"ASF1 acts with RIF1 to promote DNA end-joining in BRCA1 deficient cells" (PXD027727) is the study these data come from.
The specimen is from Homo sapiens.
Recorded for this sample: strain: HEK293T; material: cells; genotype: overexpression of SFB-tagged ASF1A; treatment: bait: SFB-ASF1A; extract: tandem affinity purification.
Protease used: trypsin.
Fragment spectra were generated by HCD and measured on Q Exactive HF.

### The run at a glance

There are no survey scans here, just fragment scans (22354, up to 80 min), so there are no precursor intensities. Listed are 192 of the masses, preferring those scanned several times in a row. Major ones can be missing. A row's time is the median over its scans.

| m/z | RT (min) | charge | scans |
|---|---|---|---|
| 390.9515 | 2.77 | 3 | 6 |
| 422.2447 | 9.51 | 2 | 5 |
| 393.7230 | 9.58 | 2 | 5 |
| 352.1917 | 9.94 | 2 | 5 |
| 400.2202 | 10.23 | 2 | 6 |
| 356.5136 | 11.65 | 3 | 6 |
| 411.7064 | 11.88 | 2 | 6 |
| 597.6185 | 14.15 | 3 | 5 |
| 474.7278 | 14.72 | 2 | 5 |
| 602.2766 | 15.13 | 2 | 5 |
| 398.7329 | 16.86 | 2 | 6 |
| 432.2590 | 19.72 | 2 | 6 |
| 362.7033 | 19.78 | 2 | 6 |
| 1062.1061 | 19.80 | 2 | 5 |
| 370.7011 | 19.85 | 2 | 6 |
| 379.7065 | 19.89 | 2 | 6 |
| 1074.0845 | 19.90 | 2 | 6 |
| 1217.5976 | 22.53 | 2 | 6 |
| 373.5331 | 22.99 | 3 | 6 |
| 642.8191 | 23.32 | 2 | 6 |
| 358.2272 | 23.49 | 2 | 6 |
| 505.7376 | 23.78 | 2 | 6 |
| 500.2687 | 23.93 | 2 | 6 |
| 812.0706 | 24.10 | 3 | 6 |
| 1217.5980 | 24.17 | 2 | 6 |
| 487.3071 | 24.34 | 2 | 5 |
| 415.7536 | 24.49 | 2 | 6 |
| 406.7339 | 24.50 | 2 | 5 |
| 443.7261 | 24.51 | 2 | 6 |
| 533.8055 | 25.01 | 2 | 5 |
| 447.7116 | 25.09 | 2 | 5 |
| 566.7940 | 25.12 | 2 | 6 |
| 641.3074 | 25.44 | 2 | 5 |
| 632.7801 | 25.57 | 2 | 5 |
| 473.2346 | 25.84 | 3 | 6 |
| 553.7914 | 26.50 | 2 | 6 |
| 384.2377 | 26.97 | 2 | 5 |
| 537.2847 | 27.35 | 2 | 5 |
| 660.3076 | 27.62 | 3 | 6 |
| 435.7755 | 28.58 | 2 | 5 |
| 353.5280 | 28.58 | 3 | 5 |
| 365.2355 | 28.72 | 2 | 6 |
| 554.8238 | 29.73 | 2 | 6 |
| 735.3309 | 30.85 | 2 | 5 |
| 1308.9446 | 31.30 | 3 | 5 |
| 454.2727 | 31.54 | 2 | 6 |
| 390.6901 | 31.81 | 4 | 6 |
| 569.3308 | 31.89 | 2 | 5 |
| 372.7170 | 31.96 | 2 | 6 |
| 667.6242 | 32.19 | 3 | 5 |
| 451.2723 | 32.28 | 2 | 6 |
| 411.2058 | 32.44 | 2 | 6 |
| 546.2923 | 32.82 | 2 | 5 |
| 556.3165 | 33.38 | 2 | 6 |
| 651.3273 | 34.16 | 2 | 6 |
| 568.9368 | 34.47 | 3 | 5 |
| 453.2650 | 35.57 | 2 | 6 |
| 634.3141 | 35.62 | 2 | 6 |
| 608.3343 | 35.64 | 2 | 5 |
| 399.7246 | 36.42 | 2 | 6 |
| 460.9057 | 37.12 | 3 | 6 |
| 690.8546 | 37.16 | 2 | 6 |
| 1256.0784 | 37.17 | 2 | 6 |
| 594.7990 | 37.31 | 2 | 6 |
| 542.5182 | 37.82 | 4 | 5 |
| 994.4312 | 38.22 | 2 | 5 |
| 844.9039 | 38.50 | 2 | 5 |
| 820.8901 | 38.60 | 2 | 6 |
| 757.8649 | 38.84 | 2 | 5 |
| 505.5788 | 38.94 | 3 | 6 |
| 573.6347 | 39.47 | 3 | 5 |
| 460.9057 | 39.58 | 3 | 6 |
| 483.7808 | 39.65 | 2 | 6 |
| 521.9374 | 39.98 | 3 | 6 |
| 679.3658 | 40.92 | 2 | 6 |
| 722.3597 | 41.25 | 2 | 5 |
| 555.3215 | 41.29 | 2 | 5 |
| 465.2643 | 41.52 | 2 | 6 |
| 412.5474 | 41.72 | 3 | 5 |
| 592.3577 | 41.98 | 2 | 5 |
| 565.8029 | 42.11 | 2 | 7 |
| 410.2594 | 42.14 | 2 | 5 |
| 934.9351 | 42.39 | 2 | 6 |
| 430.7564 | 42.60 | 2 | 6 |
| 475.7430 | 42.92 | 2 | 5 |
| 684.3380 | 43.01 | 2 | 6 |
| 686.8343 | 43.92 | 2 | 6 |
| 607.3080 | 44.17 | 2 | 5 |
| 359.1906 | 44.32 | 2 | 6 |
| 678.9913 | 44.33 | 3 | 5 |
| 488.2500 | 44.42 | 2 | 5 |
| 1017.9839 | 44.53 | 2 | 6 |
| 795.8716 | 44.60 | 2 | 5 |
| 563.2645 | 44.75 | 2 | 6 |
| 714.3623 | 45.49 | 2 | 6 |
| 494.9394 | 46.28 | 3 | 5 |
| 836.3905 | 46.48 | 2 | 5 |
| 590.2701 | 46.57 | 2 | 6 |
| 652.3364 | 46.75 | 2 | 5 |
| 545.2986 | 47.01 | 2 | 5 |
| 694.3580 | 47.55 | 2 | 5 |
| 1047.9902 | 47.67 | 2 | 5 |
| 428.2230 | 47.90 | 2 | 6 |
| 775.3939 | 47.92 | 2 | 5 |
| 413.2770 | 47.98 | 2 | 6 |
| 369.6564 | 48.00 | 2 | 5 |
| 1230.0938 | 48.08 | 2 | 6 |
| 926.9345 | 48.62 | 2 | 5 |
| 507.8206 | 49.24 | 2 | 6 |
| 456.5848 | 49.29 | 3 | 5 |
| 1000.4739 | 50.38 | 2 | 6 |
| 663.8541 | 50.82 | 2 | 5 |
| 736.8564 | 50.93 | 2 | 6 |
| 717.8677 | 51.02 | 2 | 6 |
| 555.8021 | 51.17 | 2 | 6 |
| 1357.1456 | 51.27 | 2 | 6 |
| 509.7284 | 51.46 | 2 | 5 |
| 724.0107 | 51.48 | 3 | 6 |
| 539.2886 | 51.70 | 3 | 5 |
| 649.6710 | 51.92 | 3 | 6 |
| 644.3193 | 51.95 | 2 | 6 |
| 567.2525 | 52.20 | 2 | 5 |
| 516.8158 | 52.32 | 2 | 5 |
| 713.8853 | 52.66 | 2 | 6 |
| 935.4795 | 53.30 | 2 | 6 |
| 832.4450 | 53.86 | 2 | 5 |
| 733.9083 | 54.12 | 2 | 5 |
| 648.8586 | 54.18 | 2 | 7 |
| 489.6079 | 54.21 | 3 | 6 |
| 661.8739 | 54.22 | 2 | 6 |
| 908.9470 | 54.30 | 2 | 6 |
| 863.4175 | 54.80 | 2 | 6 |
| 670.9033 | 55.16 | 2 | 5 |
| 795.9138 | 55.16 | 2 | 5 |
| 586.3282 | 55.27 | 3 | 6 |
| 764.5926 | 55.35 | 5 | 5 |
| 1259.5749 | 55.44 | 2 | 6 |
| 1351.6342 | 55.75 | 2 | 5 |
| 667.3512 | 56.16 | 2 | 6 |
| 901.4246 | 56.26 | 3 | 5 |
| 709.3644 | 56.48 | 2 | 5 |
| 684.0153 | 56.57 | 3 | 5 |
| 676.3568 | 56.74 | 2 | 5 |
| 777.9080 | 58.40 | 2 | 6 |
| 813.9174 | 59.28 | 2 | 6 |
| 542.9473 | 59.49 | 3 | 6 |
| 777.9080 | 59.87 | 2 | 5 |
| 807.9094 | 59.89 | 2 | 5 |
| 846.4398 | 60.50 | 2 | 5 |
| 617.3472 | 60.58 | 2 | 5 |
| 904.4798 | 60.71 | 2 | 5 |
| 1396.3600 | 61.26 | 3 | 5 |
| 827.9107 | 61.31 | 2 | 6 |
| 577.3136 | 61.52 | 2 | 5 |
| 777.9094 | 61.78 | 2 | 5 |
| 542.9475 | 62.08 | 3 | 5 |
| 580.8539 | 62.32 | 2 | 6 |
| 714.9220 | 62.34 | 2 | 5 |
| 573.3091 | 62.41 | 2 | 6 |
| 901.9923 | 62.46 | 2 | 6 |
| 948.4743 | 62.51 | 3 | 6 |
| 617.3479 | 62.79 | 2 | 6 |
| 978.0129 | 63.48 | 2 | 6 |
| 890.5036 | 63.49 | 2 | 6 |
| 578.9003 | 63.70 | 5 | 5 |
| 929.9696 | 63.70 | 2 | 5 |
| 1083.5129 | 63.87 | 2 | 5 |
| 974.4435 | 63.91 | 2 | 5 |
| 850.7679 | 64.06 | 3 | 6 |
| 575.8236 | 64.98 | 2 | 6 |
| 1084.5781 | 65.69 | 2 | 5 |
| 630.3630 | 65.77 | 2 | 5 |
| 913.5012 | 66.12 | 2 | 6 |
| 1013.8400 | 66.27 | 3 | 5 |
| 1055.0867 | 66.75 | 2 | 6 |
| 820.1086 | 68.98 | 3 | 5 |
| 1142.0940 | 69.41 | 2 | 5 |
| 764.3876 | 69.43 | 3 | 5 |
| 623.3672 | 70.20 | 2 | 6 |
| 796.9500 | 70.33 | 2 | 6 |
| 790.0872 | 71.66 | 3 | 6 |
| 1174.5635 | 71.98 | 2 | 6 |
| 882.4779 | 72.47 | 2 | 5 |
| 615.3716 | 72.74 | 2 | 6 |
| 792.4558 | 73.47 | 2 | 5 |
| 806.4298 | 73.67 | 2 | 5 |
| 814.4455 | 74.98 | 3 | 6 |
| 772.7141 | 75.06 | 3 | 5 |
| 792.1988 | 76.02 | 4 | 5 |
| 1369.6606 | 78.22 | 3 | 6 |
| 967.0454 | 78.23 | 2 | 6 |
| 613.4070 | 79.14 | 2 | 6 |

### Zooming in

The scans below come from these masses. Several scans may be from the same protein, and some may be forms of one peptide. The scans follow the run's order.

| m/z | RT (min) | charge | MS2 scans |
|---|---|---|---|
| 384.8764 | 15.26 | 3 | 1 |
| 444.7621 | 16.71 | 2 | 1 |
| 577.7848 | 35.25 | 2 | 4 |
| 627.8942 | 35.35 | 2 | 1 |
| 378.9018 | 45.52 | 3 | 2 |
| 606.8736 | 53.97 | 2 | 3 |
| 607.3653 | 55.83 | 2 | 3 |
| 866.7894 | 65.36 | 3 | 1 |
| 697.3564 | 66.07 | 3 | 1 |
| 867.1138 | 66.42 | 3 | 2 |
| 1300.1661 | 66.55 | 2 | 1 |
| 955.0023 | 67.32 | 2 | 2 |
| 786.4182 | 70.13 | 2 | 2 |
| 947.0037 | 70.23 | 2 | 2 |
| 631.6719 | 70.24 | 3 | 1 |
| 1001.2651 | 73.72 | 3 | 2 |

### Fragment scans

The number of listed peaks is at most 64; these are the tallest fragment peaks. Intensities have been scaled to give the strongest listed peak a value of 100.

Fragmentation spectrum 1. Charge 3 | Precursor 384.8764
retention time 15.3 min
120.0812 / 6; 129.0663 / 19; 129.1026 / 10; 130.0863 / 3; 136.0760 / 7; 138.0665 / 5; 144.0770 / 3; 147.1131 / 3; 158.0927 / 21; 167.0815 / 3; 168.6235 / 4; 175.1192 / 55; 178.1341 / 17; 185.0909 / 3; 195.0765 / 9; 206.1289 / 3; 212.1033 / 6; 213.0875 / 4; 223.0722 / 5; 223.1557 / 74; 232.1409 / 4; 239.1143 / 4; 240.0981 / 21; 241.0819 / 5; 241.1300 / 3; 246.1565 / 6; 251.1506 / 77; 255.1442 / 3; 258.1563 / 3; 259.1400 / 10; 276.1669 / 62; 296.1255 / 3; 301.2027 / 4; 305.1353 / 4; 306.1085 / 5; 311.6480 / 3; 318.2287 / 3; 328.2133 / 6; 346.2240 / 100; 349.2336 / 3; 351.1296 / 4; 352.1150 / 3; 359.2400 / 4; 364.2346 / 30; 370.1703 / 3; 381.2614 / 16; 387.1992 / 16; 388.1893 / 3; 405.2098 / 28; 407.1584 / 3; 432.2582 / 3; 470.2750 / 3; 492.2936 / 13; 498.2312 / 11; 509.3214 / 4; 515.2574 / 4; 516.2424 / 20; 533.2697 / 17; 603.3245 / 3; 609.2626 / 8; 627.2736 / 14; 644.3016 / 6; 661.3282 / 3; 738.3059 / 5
Annotated peaks: {"158.0927": "y1-NH3", "175.1192": "y1", "223.1557": "a2", "251.1506": "b2", "258.1563": "y2-H2O", "259.1400": "y2-NH3", "276.1669": "y2", "346.2240": "b3-H2O", "364.2346": "b3", "387.1992": "y3-H2O", "405.2098": "y3", "492.2936": "b4", "515.2574": "y4-H2O", "516.2424": "y4-NH3", "533.2697": "y4", "603.3245": "b5-NH3", "644.3016": "y5-NH3", "661.3282": "y5"}
Plausible peptides:
- HILQQQETR [secure]

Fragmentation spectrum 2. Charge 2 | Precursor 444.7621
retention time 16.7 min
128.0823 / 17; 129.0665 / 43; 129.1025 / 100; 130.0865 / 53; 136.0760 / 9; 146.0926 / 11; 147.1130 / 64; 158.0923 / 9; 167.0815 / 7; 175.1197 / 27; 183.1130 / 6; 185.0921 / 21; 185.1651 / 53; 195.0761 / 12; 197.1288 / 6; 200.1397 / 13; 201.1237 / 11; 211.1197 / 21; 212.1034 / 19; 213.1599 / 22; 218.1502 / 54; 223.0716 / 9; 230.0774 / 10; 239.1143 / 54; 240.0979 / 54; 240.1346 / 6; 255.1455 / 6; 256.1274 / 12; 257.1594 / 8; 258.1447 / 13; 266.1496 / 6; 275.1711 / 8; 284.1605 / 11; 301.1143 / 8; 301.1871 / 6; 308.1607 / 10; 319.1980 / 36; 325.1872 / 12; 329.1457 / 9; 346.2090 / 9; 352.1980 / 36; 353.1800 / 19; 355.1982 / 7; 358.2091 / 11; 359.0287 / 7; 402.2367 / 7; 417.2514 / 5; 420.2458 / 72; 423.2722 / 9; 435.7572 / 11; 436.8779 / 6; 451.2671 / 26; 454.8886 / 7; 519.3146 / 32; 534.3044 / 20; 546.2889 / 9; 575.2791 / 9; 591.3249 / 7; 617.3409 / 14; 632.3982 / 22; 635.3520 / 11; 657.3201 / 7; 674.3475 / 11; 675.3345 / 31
Annotated peaks: {"129.1025": "y1-H2O", "130.0865": "y1-NH3", "147.1130": "y1", "185.1651": "int LV-CO", "200.1397": "y2-H2O", "201.1237": "y2-NH3", "213.1599": "int LV", "218.1502": "y2", "239.1143": "b2-H2O", "240.0979": "b2-NH3", "301.1871": "y3-H2O", "319.1980": "y3", "352.1980": "b3-H2O", "353.1800": "b3-NH3", "402.2367": "y4-H2O", "420.2458": "y4", "435.7572": "precursor-H2O++", "451.2671": "b4-H2O", "519.3146": "y5", "632.3982": "y6"}
Plausible peptides:
- QQLVTTAK [secure]

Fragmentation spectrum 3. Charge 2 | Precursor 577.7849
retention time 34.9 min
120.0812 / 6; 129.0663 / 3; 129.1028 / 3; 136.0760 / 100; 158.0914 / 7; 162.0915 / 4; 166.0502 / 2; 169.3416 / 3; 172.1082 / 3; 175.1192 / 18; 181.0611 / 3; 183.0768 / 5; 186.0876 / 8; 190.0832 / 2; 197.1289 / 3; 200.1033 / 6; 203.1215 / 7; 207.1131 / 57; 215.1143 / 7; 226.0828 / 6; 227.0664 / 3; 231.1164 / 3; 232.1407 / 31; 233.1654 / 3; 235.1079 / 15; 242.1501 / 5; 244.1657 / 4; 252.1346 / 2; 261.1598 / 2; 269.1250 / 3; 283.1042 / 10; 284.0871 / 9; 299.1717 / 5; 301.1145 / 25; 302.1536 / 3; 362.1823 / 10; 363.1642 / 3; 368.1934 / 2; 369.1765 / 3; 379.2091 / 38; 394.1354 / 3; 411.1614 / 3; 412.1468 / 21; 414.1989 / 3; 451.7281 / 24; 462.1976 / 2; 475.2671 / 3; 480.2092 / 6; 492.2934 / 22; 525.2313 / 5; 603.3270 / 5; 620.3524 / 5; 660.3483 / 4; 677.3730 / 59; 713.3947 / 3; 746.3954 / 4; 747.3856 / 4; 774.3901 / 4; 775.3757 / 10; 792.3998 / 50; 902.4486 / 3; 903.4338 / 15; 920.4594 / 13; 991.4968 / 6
Annotated peaks: {"120.0812": "immonium F", "136.0760": "immonium Y", "158.0914": "y1-NH3", "172.1082": "int AQ-CO", "175.1192": "y1", "186.0876": "int GQ", "200.1033": "int AQ", "207.1131": "a2", "215.1143": "y2-NH3", "232.1407": "y2", "233.1654": "int LF-CO", "235.1079": "b2", "242.1501": "int QL", "261.1598": "int LF", "299.1717": "int GQL", "301.1145": "int QN[Deamidated]G", "362.1823": "y3-NH3", "363.1642": "b3", "379.2091": "y3", "414.1989": "int N[Deamidated]GQL", "475.2671": "y4-NH3", "492.2934": "y4", "603.3270": "y5-NH3", "620.3524": "y5", "660.3483": "y6-NH3", "677.3730": "y6", "775.3757": "y7-NH3", "792.3998": "y7", "903.4338": "y8-NH3", "920.4594": "y8", "991.4968": "y9"}
Plausible peptides:
- YAQN[Deamidated]GQLFGR [secure]

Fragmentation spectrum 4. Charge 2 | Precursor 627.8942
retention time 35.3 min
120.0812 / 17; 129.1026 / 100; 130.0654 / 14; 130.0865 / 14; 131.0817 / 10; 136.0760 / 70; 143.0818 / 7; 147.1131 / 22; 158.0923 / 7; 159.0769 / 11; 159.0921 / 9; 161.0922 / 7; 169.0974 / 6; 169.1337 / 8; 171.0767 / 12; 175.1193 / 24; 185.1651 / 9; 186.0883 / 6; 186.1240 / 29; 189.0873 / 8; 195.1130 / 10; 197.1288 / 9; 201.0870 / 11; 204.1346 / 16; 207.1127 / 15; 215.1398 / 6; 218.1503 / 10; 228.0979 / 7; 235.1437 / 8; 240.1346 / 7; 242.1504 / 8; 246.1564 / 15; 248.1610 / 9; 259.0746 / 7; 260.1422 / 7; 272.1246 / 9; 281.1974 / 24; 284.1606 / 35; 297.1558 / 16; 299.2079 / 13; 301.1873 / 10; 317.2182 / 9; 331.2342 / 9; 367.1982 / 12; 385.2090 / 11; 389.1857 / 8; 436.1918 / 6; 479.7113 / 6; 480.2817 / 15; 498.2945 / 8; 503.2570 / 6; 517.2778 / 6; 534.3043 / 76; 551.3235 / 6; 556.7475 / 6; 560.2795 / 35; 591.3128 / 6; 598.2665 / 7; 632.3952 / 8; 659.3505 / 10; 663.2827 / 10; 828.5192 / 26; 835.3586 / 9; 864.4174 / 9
Annotated peaks: {"129.1026": "y1-H2O", "130.0865": "y1-NH3", "147.1131": "y1", "169.0974": "b2-NH3", "186.1240": "b2", "218.1503": "y2", "281.1974": "b3-H2O", "299.2079": "b3", "331.2342": "y3", "632.3952": "y6", "828.5192": "y8"}
Plausible peptides:
- GKLQPVSTILAK [secure]

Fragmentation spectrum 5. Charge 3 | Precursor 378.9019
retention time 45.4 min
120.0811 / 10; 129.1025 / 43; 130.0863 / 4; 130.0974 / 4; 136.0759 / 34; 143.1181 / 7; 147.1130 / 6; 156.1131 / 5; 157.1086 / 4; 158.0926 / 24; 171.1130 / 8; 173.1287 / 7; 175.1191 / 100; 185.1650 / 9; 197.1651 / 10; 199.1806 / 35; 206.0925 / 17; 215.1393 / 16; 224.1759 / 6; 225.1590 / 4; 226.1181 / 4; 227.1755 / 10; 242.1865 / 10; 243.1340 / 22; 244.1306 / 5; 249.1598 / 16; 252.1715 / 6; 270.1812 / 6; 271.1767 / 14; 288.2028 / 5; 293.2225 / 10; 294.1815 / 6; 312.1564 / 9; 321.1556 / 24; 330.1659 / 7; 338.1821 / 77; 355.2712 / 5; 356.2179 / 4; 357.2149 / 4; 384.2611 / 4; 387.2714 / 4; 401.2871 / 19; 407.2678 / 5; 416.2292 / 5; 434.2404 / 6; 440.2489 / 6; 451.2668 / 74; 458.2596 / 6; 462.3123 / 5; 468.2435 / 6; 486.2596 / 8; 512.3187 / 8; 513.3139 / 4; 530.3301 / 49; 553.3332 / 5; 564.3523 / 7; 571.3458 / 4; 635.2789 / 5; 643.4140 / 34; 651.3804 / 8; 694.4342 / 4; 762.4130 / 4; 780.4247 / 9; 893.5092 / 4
Annotated peaks: {"136.0759": "immonium Y", "157.1086": "y1-H2O", "158.0926": "y1-NH3", "175.1191": "y1", "199.1806": "int LL-CO", "215.1393": "int IE-CO", "224.1759": "b2-H2O", "225.1590": "b2-NH3", "227.1755": "int LL", "242.1865": "b2", "243.1340": "int IE", "312.1564": "int IES-H2O", "321.1556": "y2-NH3", "330.1659": "int IES", "338.1821": "y2", "355.2712": "b3", "434.2404": "y3-NH3", "451.2668": "y3", "458.2596": "int KIES", "553.3332": "b5-H2O", "564.3523": "y4", "571.3458": "b5", "651.3804": "y5", "762.4130": "y6-H2O", "780.4247": "y6", "893.5092": "y7"}
Plausible peptides:
- IKIESLLYR [probable]

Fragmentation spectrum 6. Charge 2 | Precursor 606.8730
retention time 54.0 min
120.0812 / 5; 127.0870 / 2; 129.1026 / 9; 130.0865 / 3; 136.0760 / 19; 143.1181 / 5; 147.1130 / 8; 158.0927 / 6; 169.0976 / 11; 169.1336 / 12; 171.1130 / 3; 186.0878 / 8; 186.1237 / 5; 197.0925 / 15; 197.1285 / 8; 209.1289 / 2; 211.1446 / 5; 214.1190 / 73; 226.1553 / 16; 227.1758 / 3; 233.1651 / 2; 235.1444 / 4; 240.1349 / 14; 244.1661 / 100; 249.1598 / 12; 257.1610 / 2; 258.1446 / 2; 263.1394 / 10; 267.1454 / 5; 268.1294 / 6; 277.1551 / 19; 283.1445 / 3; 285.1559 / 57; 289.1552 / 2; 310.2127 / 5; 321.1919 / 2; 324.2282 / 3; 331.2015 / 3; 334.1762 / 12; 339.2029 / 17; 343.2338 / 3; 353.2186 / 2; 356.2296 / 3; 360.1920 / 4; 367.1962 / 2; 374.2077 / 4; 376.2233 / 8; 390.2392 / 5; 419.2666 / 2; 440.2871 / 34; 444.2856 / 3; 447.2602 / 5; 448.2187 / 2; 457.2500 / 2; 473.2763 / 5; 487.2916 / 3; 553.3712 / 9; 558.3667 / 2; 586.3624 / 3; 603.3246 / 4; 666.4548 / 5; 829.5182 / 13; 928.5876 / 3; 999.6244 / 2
Annotated peaks: {"129.1026": "y1-H2O", "130.0865": "y1-NH3", "136.0760": "immonium Y", "143.1181": "int AV-CO", "147.1130": "y1", "158.0927": "int NA-CO", "169.1336": "int PV-CO", "171.1130": "int AV", "186.0878": "int NA", "186.1237": "a2", "197.0925": "b2-NH3", "197.1285": "int PV", "211.1446": "int LP", "214.1190": "b2", "226.1553": "y2-H2O", "227.1758": "int LL", "235.1444": "int VY-CO", "244.1661": "y2", "249.1598": "int YL-CO", "257.1610": "a3", "263.1394": "int VY", "267.1454": "b3-H2O", "268.1294": "b3-NH3", "277.1551": "int YL", "285.1559": "b3", "310.2127": "int LPV", "324.2282": "int LLP", "334.1762": "int AVY", "343.2338": "y3", "367.1962": "b4-NH3", "376.2233": "int VYL", "390.2392": "int YLL", "440.2871": "y4", "447.2602": "int AVYL", "448.2187": "int NAVY", "487.2916": "int YLLP", "553.3712": "y5", "666.4548": "y6", "829.5182": "y7", "928.5876": "y8", "999.6244": "y9"}
Plausible peptides:
- VNAVYLLPVPK [secure]

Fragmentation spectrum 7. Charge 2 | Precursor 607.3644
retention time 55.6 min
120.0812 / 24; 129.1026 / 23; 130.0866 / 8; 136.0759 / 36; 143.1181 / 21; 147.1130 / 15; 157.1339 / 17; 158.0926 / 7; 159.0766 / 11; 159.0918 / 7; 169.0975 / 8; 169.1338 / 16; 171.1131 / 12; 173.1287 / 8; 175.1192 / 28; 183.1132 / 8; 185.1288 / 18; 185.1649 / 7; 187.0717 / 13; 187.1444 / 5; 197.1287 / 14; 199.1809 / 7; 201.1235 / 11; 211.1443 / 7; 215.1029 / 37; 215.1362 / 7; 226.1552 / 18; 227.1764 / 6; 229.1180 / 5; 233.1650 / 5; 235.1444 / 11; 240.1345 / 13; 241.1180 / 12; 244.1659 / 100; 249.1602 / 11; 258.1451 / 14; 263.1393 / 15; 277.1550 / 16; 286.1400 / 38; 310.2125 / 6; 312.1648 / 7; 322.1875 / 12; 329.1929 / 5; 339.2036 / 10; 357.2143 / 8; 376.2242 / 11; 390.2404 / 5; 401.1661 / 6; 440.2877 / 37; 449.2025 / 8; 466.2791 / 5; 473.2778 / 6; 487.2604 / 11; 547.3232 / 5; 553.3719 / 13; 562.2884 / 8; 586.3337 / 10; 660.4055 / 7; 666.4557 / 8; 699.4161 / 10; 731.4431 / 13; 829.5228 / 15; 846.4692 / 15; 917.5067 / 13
Against scan 6, this peptide measures about 0.98 Da heavier. Recurring here: scan 6's y1, y2, y4, y5, y6 and y7. Moved by the same mass: that scan's b2 to 215.1029, b3 to 286.1400.
Annotated peaks: {"129.1026": "y1-H2O", "130.0866": "y1-NH3", "136.0759": "immonium Y", "147.1130": "y1", "215.1029": "b2", "226.1552": "y2-H2O", "244.1659": "y2", "258.1451": "a3", "286.1400": "b3", "310.2125": "int LPV", "376.2242": "int VYL", "390.2404": "int YLL", "440.2877": "y4", "449.2025": "int N[Deamidated]AVY", "553.3719": "y5", "666.4557": "y6", "829.5228": "y7"}
Plausible peptides:
- VN[Deamidated]AVYLLPVPK [secure]

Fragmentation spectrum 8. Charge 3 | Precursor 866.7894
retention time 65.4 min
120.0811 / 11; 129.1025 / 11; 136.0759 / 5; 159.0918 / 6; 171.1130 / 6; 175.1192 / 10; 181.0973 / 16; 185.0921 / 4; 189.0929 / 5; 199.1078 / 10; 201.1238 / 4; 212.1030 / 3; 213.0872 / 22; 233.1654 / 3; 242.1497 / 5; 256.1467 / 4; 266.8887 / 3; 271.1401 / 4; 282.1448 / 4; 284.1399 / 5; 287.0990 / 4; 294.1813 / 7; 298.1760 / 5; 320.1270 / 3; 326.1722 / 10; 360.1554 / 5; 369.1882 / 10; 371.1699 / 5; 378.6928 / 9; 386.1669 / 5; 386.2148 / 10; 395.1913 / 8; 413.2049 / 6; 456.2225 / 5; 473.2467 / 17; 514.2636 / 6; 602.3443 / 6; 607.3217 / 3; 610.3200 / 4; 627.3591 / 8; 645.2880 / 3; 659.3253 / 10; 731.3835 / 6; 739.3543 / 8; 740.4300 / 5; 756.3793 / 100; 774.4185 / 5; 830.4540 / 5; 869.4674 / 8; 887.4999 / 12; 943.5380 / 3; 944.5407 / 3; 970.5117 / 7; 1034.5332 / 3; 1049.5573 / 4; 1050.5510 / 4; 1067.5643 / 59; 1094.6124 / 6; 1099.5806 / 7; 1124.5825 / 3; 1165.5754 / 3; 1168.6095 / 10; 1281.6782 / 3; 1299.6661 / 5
Annotated peaks: {"120.0811": "immonium F", "159.0918": "immonium W", "171.1130": "int TP-CO", "175.1192": "y1", "181.0973": "int TP-H2O", "185.0921": "int SP", "199.1078": "int TP", "201.1238": "int IS", "212.1030": "int PN", "213.0872": "int PD", "256.1467": "int PW-CO", "271.1401": "int NGV", "284.1399": "int PW", "287.0990": "int DNG", "320.1270": "int SMT", "326.1722": "int PDI", "360.1554": "int FPD", "369.1882": "y3-NH3", "371.1699": "int PWS", "378.6928": "y6++", "386.1669": "int DNGV", "386.2148": "y3", "413.2049": "int PDIS", "456.2225": "y4-NH3", "473.2467": "y4", "610.3200": "b6-NH3", "645.2880": "int PDISMT", "659.3253": "y5", "739.3543": "y6-NH3", "740.4300": "b7", "756.3793": "y6", "869.4674": "y7", "887.4999": "b8", "970.5117": "y8", "1049.5573": "y9-H2O", "1067.5643": "y9", "1099.5806": "b10", "1168.6095": "y10", "1281.6782": "b12-H2O", "1299.6661": "precursor++"}
Plausible peptides:
- IKDNGVLFPDISMTPTIPWSPNR [secure]
Likely co-fragmented peptide: LQVEHPVTEMITGTDLVEWQLR/3 at m/z 865.45, with b2 242.1497, y4 602.3443, b5 607.3217, y5 731.3835, y6 830.4540, y7 943.5380

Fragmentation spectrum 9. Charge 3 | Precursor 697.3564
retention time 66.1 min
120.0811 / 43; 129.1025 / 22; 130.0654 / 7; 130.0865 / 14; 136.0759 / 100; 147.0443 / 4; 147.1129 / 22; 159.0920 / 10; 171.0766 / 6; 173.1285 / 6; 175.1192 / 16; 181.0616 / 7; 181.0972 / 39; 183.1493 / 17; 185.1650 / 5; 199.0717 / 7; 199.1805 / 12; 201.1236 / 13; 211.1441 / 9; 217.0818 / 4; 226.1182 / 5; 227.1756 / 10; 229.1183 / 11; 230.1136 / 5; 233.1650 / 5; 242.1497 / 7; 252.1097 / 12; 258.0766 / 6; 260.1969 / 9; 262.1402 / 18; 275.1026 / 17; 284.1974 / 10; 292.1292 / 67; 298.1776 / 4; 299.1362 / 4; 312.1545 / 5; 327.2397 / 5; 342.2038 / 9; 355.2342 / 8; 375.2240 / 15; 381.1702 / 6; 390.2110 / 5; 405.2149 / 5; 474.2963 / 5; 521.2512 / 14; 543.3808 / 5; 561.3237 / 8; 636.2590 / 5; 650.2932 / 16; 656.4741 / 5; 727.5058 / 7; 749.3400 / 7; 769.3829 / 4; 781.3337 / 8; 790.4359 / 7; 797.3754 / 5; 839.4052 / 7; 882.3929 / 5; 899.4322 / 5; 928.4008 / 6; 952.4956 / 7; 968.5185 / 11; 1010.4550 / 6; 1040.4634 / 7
Annotated peaks: {"120.0811": "immonium F", "129.1025": "y1-H2O", "130.0865": "y1-NH3", "136.0759": "immonium Y", "147.1129": "y1", "173.1285": "int LS-CO", "183.1493": "int IP-CO", "201.1236": "int LS", "211.1441": "int IP", "229.1183": "int LD", "230.1136": "int TQ", "242.1497": "int QI", "262.1402": "y2", "275.1026": "b2-NH3", "292.1292": "b2", "298.1776": "int PLS", "375.2240": "y3", "405.2149": "b3", "474.2963": "y4", "561.3237": "y5", "636.2590": "int PLSAD[Cation:Al]Q", "790.4359": "y7", "1040.4634": "b9"}
Plausible peptides:
- YQIPLSADQLFTQSVLDK with an aluminium ion in place of three protons (+23.958 Da) (unlocalised) [probable]

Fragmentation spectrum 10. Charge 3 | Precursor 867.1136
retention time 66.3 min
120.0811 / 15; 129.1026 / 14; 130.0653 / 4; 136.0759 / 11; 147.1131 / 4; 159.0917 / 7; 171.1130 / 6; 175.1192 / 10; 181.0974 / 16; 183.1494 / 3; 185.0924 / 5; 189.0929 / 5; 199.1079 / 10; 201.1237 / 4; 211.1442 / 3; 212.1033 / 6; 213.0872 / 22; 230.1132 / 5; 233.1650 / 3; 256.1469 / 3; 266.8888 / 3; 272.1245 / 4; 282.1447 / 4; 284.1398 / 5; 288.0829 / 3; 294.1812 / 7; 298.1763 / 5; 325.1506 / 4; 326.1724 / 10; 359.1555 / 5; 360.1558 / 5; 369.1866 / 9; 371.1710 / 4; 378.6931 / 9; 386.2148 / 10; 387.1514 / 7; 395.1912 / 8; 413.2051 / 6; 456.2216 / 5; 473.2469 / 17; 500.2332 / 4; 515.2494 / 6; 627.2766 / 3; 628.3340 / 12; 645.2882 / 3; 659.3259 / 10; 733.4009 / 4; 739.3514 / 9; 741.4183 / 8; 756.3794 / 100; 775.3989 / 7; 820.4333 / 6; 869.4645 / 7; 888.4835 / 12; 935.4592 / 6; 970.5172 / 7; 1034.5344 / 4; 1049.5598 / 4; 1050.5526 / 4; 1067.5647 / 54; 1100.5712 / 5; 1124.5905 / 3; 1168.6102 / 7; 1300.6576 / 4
Against scan 8, the neutral mass is about 0.97 Da heavier. Recurring here: scan 8's y4, y5, y6, y6++, y7, y8, y9 and y10. Shifted by that mass: that scan's b7 to 741.4183, b8 to 888.4835, b10 to 1100.5712.
Annotated peaks: {"120.0811": "immonium F", "159.0917": "immonium W", "171.1130": "int TP-CO", "175.1192": "y1", "181.0974": "int TP-H2O", "183.1494": "int IP-CO", "185.0924": "int SP", "199.1079": "int TP", "201.1237": "int IS", "211.1442": "int IP", "212.1033": "int PN", "213.0872": "int PD", "256.1469": "int PW-CO", "272.1245": "int N[Deamidated]GV", "284.1398": "int PW", "288.0829": "int DN[Deamidated]G", "326.1724": "int PDI", "359.1555": "int KDN[Deamidated]", "360.1558": "int FPD", "369.1866": "y3-NH3", "371.1710": "int PWS", "378.6931": "y6++", "386.2148": "y3", "387.1514": "int DN[Deamidated]GV", "413.2051": "int PDIS", "456.2216": "y4-NH3", "473.2469": "y4", "628.3340": "b6", "645.2882": "int PDISMT", "659.3259": "y5", "739.3514": "y6-NH3", "741.4183": "b7", "756.3794": "y6", "869.4645": "y7", "888.4835": "b8", "970.5172": "y8", "1049.5598": "y9-H2O", "1067.5647": "y9", "1100.5712": "b10", "1168.6102": "y10"}
Plausible peptides:
- IKDN[Deamidated]GVLFPDISMTPTIPWSPNR [probable]

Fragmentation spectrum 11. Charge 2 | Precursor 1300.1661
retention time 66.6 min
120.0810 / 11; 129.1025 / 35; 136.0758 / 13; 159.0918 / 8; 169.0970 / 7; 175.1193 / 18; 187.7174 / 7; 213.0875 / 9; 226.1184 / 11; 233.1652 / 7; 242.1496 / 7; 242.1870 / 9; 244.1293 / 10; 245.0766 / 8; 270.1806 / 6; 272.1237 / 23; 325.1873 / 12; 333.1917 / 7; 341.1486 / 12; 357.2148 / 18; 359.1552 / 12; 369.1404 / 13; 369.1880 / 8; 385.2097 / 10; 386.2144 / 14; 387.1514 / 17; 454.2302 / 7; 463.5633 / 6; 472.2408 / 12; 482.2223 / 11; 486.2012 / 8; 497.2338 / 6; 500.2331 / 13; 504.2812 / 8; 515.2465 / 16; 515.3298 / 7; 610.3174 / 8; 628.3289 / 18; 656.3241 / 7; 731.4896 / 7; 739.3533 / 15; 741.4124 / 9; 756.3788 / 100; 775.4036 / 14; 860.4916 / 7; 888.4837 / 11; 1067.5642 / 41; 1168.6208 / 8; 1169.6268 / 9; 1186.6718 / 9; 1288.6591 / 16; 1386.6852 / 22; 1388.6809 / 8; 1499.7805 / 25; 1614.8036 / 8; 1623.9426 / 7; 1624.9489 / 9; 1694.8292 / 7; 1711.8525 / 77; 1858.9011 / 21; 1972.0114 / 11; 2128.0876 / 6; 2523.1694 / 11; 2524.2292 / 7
Same neutral mass as scan 10, in a different charge state and at about the same time. The peaks in common include scan 10's b6, b7, b8, y1, y3, y6, y9 and y10.
Annotated peaks: {"120.0810": "immonium F", "159.0918": "immonium W", "175.1193": "y1", "213.0875": "int PD", "242.1870": "b2", "244.1293": "int KD", "270.1806": "int GVL", "272.1237": "int N[Deamidated]GV", "357.2148": "b3", "359.1552": "int KDN[Deamidated]", "369.1880": "y3-NH3", "385.2097": "int N[Deamidated]GVL", "386.2144": "y3", "387.1514": "int DN[Deamidated]GV", "454.2302": "b4-H2O", "472.2408": "b4", "610.3174": "b6-H2O", "628.3289": "b6", "739.3533": "y6-NH3", "741.4124": "b7", "756.3788": "y6", "860.4916": "a8", "888.4837": "b8", "1067.5642": "y9", "1168.6208": "y10", "1169.6268": "y10 isotope", "1386.6852": "y12", "1499.7805": "y13", "1614.8036": "y14", "1694.8292": "y15-NH3", "1711.8525": "y15", "1858.9011": "y16", "1972.0114": "y17", "2128.0876": "y19"}
Plausible peptides:
- IKDN[Deamidated]GVLFPDISMTPTIPWSPNR [secure]

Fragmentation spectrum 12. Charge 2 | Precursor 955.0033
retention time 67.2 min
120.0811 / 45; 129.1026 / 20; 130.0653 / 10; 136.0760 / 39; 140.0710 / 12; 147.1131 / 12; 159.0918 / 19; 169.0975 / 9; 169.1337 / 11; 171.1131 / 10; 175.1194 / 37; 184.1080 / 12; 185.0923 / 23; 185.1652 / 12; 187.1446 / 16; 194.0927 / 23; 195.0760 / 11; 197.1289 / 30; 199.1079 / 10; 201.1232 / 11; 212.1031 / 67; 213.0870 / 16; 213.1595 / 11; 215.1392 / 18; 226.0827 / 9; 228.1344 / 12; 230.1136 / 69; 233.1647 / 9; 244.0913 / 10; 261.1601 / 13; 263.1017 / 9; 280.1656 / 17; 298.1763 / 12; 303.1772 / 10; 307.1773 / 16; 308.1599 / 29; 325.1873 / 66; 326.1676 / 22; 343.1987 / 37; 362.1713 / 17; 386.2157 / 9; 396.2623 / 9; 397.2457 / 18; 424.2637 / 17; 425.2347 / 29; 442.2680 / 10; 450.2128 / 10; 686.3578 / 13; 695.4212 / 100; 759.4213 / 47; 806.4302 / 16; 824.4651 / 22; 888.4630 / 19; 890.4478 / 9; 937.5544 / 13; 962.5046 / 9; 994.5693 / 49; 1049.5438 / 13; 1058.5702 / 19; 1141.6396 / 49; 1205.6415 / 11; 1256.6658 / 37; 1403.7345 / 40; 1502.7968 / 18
Annotated peaks: {"120.0811": "immonium F", "175.1194": "y1", "212.1031": "b2-H2O", "213.0870": "b2-NH3", "230.1136": "b2", "303.1772": "y2", "325.1873": "b3-H2O", "343.1987": "b3", "362.1713": "int VFD", "386.2157": "y3-CH4SO", "442.2680": "b4", "450.2128": "y3", "686.3578": "b6-H2O", "695.4212": "y6-CH4SO", "759.4213": "y6", "824.4651": "y7-CH4SO", "888.4630": "y7", "890.4478": "b8-H2O", "937.5544": "y8-CH4SO", "994.5693": "y9-CH4SO", "1058.5702": "y9", "1141.6396": "y10-CH4SO", "1205.6415": "y10", "1256.6658": "y11-CH4SO", "1403.7345": "y12-CH4SO", "1502.7968": "y13-CH4SO"}
Plausible peptides:
- QTIVFDFGLEPVLM[Oxidation]QR [secure]

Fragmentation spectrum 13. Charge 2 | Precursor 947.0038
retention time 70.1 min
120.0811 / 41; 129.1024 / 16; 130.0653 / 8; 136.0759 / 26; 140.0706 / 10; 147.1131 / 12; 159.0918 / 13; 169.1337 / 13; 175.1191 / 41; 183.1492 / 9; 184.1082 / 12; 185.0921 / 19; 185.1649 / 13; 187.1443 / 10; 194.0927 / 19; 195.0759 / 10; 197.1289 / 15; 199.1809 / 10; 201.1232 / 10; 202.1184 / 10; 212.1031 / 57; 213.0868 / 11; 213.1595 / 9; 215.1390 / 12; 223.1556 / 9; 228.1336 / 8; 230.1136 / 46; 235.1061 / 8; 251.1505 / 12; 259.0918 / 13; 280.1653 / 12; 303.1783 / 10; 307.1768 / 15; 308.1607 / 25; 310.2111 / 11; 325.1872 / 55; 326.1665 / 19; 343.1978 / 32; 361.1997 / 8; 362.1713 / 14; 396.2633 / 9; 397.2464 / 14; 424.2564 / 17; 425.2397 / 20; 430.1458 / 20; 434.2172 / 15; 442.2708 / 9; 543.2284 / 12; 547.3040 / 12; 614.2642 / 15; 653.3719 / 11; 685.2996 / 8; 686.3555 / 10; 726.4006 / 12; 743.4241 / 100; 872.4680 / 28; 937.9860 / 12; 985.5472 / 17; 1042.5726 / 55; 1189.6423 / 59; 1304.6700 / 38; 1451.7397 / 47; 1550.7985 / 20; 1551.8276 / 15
Against scan 12, this peptide measures about 16.00 Da lighter. Shared peaks include scan 12's b2, b3, b4, y1 and y2. Shifted by that mass: that scan's y3 to 434.2172, y6 to 743.4241, y7 to 872.4680, y9 to 1042.5726, y10 to 1189.6423.
Annotated peaks: {"120.0811": "immonium F", "169.1337": "int PV-CO", "175.1191": "y1", "185.1649": "int IV-CO", "187.1443": "int TI-CO", "197.1289": "int PV", "202.1184": "a2", "212.1031": "b2-H2O", "213.0868": "b2-NH3", "213.1595": "int IV", "215.1390": "int TI", "230.1136": "b2", "303.1783": "y2", "310.2111": "int PVL", "325.1872": "b3-H2O", "343.1978": "b3", "362.1713": "int VFD", "424.2564": "b4-H2O", "425.2397": "b4-NH3", "434.2172": "y3", "442.2708": "b4", "547.3040": "y4", "686.3555": "b6-H2O", "726.4006": "y6-NH3", "743.4241": "y6", "872.4680": "y7", "985.5472": "y8", "1042.5726": "y9", "1189.6423": "y10", "1304.6700": "y11", "1451.7397": "y12", "1550.7985": "y13"}
Plausible peptides:
- QTIVFDFGLEPVLMQR [secure]

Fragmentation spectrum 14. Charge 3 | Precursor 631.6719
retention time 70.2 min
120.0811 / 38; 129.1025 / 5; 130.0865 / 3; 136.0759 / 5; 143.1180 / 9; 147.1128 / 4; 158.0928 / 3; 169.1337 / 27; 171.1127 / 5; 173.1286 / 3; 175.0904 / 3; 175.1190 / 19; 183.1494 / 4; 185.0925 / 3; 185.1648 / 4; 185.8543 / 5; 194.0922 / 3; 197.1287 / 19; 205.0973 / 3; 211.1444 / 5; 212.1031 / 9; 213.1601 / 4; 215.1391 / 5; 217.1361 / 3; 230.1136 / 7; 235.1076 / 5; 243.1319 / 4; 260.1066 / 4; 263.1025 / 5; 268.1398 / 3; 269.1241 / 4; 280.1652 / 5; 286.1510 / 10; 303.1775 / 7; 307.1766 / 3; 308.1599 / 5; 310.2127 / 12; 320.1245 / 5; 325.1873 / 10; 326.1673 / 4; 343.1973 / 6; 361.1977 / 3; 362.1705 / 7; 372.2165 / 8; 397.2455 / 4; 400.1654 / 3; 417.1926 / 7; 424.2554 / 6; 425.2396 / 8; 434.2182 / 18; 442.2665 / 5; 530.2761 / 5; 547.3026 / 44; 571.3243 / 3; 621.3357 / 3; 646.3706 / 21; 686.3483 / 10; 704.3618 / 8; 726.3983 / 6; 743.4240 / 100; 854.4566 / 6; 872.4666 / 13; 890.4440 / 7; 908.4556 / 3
The same neutral mass as scan 13, at another charge and at about the same time. Recurring here: scan 13's b3, b4, y1, y2, y3, y4, y6 and y7.
Annotated peaks: {"120.0811": "immonium F", "143.1180": "int GL-CO", "158.0928": "y1-NH3", "169.1337": "int PV-CO", "171.1127": "int GL", "175.1190": "y1", "185.1648": "int IV-CO", "197.1287": "int PV", "205.0973": "int FG", "212.1031": "b2-H2O", "213.1601": "int IV", "215.1391": "int TI", "230.1136": "b2", "235.1076": "int FD-CO", "243.1319": "int LE", "260.1066": "int MQ", "263.1025": "int FD", "286.1510": "y2-NH3", "303.1775": "y2", "310.2127": "int PVL", "320.1245": "int DFG", "325.1873": "b3-H2O", "326.1673": "b3-NH3", "343.1973": "b3", "362.1705": "int VFD", "372.2165": "y6++", "417.1926": "y3-NH3", "424.2554": "b4-H2O", "425.2396": "b4-NH3", "434.2182": "y3", "442.2665": "b4", "530.2761": "y4-NH3", "547.3026": "y4", "571.3243": "b5-H2O", "646.3706": "y5", "686.3483": "b6-H2O", "704.3618": "b6", "726.3983": "y6-NH3", "743.4240": "y6", "854.4566": "y7-H2O", "872.4666": "y7", "890.4440": "b8-H2O", "908.4556": "b8"}
Plausible peptides:
- QTIVFDFGLEPVLMQR [secure]

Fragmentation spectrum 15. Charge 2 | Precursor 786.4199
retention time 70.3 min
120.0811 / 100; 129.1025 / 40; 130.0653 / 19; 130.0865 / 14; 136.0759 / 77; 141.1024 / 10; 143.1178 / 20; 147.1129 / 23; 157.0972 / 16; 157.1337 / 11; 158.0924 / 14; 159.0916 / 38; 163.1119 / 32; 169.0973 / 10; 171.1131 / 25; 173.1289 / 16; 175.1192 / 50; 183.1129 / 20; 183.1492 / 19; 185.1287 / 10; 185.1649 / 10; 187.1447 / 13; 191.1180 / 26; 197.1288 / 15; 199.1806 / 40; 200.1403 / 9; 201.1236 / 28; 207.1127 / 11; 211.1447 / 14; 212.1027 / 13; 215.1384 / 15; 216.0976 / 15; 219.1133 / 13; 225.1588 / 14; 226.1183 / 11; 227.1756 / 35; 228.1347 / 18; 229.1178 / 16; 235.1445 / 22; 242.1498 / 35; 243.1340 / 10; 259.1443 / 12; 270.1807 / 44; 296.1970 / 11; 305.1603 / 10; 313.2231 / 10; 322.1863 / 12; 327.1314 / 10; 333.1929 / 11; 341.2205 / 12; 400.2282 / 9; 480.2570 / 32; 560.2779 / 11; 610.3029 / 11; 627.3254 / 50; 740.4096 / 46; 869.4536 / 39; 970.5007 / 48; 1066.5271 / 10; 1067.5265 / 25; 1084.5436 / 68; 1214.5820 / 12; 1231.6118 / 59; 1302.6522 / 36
Annotated peaks: {"120.0811": "immonium F", "129.1025": "a2", "143.1178": "int GI-CO", "157.0972": "b2", "157.1337": "int IA-CO", "158.0924": "y1-NH3", "171.1131": "int GI", "175.1192": "y1", "185.1287": "int IA", "191.1180": "int AF-CO", "215.1384": "int EI-CO", "216.0976": "int NT", "219.1133": "int AF", "242.1498": "int GIA", "243.1340": "int EI", "270.1807": "b3", "305.1603": "y2-NH3", "313.2231": "a4", "322.1863": "y2", "341.2205": "b4", "480.2570": "y4", "610.3029": "y5-NH3", "627.3254": "y5", "740.4096": "y6", "869.4536": "y7", "970.5007": "y8", "1066.5271": "y9-H2O", "1067.5265": "y9-NH3", "1084.5436": "y9", "1214.5820": "y10-NH3", "1231.6118": "y10", "1302.6522": "y11"}
Plausible peptides:
- VGIAFNTEIFGTFR [secure]

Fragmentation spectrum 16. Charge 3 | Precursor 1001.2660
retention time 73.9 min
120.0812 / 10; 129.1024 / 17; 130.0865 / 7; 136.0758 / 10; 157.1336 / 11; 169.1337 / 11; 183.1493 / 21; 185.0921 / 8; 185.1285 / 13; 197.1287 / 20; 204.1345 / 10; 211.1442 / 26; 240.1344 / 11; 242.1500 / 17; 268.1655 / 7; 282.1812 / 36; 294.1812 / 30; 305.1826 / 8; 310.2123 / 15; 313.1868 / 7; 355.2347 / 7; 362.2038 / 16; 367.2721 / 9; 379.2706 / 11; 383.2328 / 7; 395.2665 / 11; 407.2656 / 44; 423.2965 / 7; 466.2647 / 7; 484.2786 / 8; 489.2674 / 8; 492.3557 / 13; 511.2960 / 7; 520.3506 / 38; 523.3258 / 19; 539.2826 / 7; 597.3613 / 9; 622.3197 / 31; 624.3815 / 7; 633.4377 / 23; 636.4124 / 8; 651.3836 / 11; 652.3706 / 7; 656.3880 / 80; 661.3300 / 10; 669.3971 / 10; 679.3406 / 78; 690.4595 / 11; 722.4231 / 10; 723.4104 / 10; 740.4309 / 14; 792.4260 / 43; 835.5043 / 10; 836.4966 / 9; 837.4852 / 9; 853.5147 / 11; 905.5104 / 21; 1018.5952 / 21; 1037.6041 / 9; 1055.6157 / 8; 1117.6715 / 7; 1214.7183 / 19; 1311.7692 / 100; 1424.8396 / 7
Annotated peaks: {"129.1024": "y1-H2O", "130.0865": "y1-NH3", "136.0758": "immonium Y", "157.1336": "int LA-CO", "169.1337": "int PV-CO", "183.1493": "int PL-CO", "185.0921": "b3-NH3++", "185.1285": "int LA", "197.1287": "int PV", "204.1345": "y2", "211.1442": "int PL", "240.1344": "b2-NH3", "242.1500": "int IQ", "268.1655": "int IGP", "282.1812": "int PLA", "294.1812": "int PPV", "305.1826": "y3", "310.2123": "int PVL", "313.1868": "int AIQ", "355.2347": "int IQL", "362.2038": "y4", "395.2665": "int PLAI", "407.2656": "int LPPV", "423.2965": "int PVLI", "520.3506": "int PPVLI", "523.3258": "int PLAIQ", "539.2826": "b5-NH3", "622.3197": "y6", "633.4377": "int PPVLII", "636.4124": "int PLAIQL", "651.3836": "b6-H2O", "652.3706": "b6-NH3", "656.3880": "y13++", "661.3300": "y7-H2O", "669.3971": "b6", "679.3406": "y7", "722.4231": "b7-H2O", "723.4104": "b7-NH3", "740.4309": "b7", "792.4260": "y8", "835.5043": "b8-H2O", "836.4966": "b8-NH3", "853.5147": "b8", "905.5104": "y9", "1018.5952": "y10", "1037.6041": "b10-H2O", "1055.6157": "b10", "1117.6715": "y11", "1214.7183": "y12", "1311.7692": "y13"}
Plausible peptides:
- QKEAVLAITTPLAIQLPPVLIIGPYGTGK [secure]

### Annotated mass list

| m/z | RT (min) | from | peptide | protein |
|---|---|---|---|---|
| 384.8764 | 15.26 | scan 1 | HILQQQETR | HELZ |
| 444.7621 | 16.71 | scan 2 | QQLVTTAK | HELZ |
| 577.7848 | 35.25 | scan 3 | YAQN[Deamidated]GQLFGR | HELZ |
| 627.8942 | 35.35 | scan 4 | GKLQPVSTILAK | HELZ |
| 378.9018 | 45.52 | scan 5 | IKIESLLYR | HELZ |
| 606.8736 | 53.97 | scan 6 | VNAVYLLPVPK | HELZ |
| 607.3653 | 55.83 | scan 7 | VN[Deamidated]AVYLLPVPK | HELZ |
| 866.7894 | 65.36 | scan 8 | IKDNGVLFPDISMTPTIPWSPNR | HELZ |
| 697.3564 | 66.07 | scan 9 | YQIPLSADQLFTQSVLDK with an aluminium ion in place of three protons (+23.958 Da); the site is not settled | HELZ |
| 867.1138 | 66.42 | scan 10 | IKDN[Deamidated]GVLFPDISMTPTIPWSPNR | HELZ |
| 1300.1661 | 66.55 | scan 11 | IKDN[Deamidated]GVLFPDISMTPTIPWSPNR | HELZ |
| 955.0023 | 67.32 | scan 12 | QTIVFDFGLEPVLM[Oxidation]QR | HELZ |
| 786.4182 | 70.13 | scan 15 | VGIAFNTEIFGTFR | HELZ |
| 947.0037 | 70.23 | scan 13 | QTIVFDFGLEPVLMQR | HELZ |
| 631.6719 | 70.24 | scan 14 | QTIVFDFGLEPVLMQR | HELZ |
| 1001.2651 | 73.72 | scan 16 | QKEAVLAITTPLAIQLPPVLIIGPYGTGK | HELZ |

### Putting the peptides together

- Scans 1, 2, 3, 4, 5, 6, 7, 8, 9, 10, 11, 12, 13, 14, 15 and 16: 11 peptides of Probable helicase with zinc finger domain (HELZ, P42694). These scans cover residues 55-63, 106-117, 349-378, 397-404, 432-449, 501-510, 531-541, 610-632, 646-674 and 684-692 of its 1942 residues.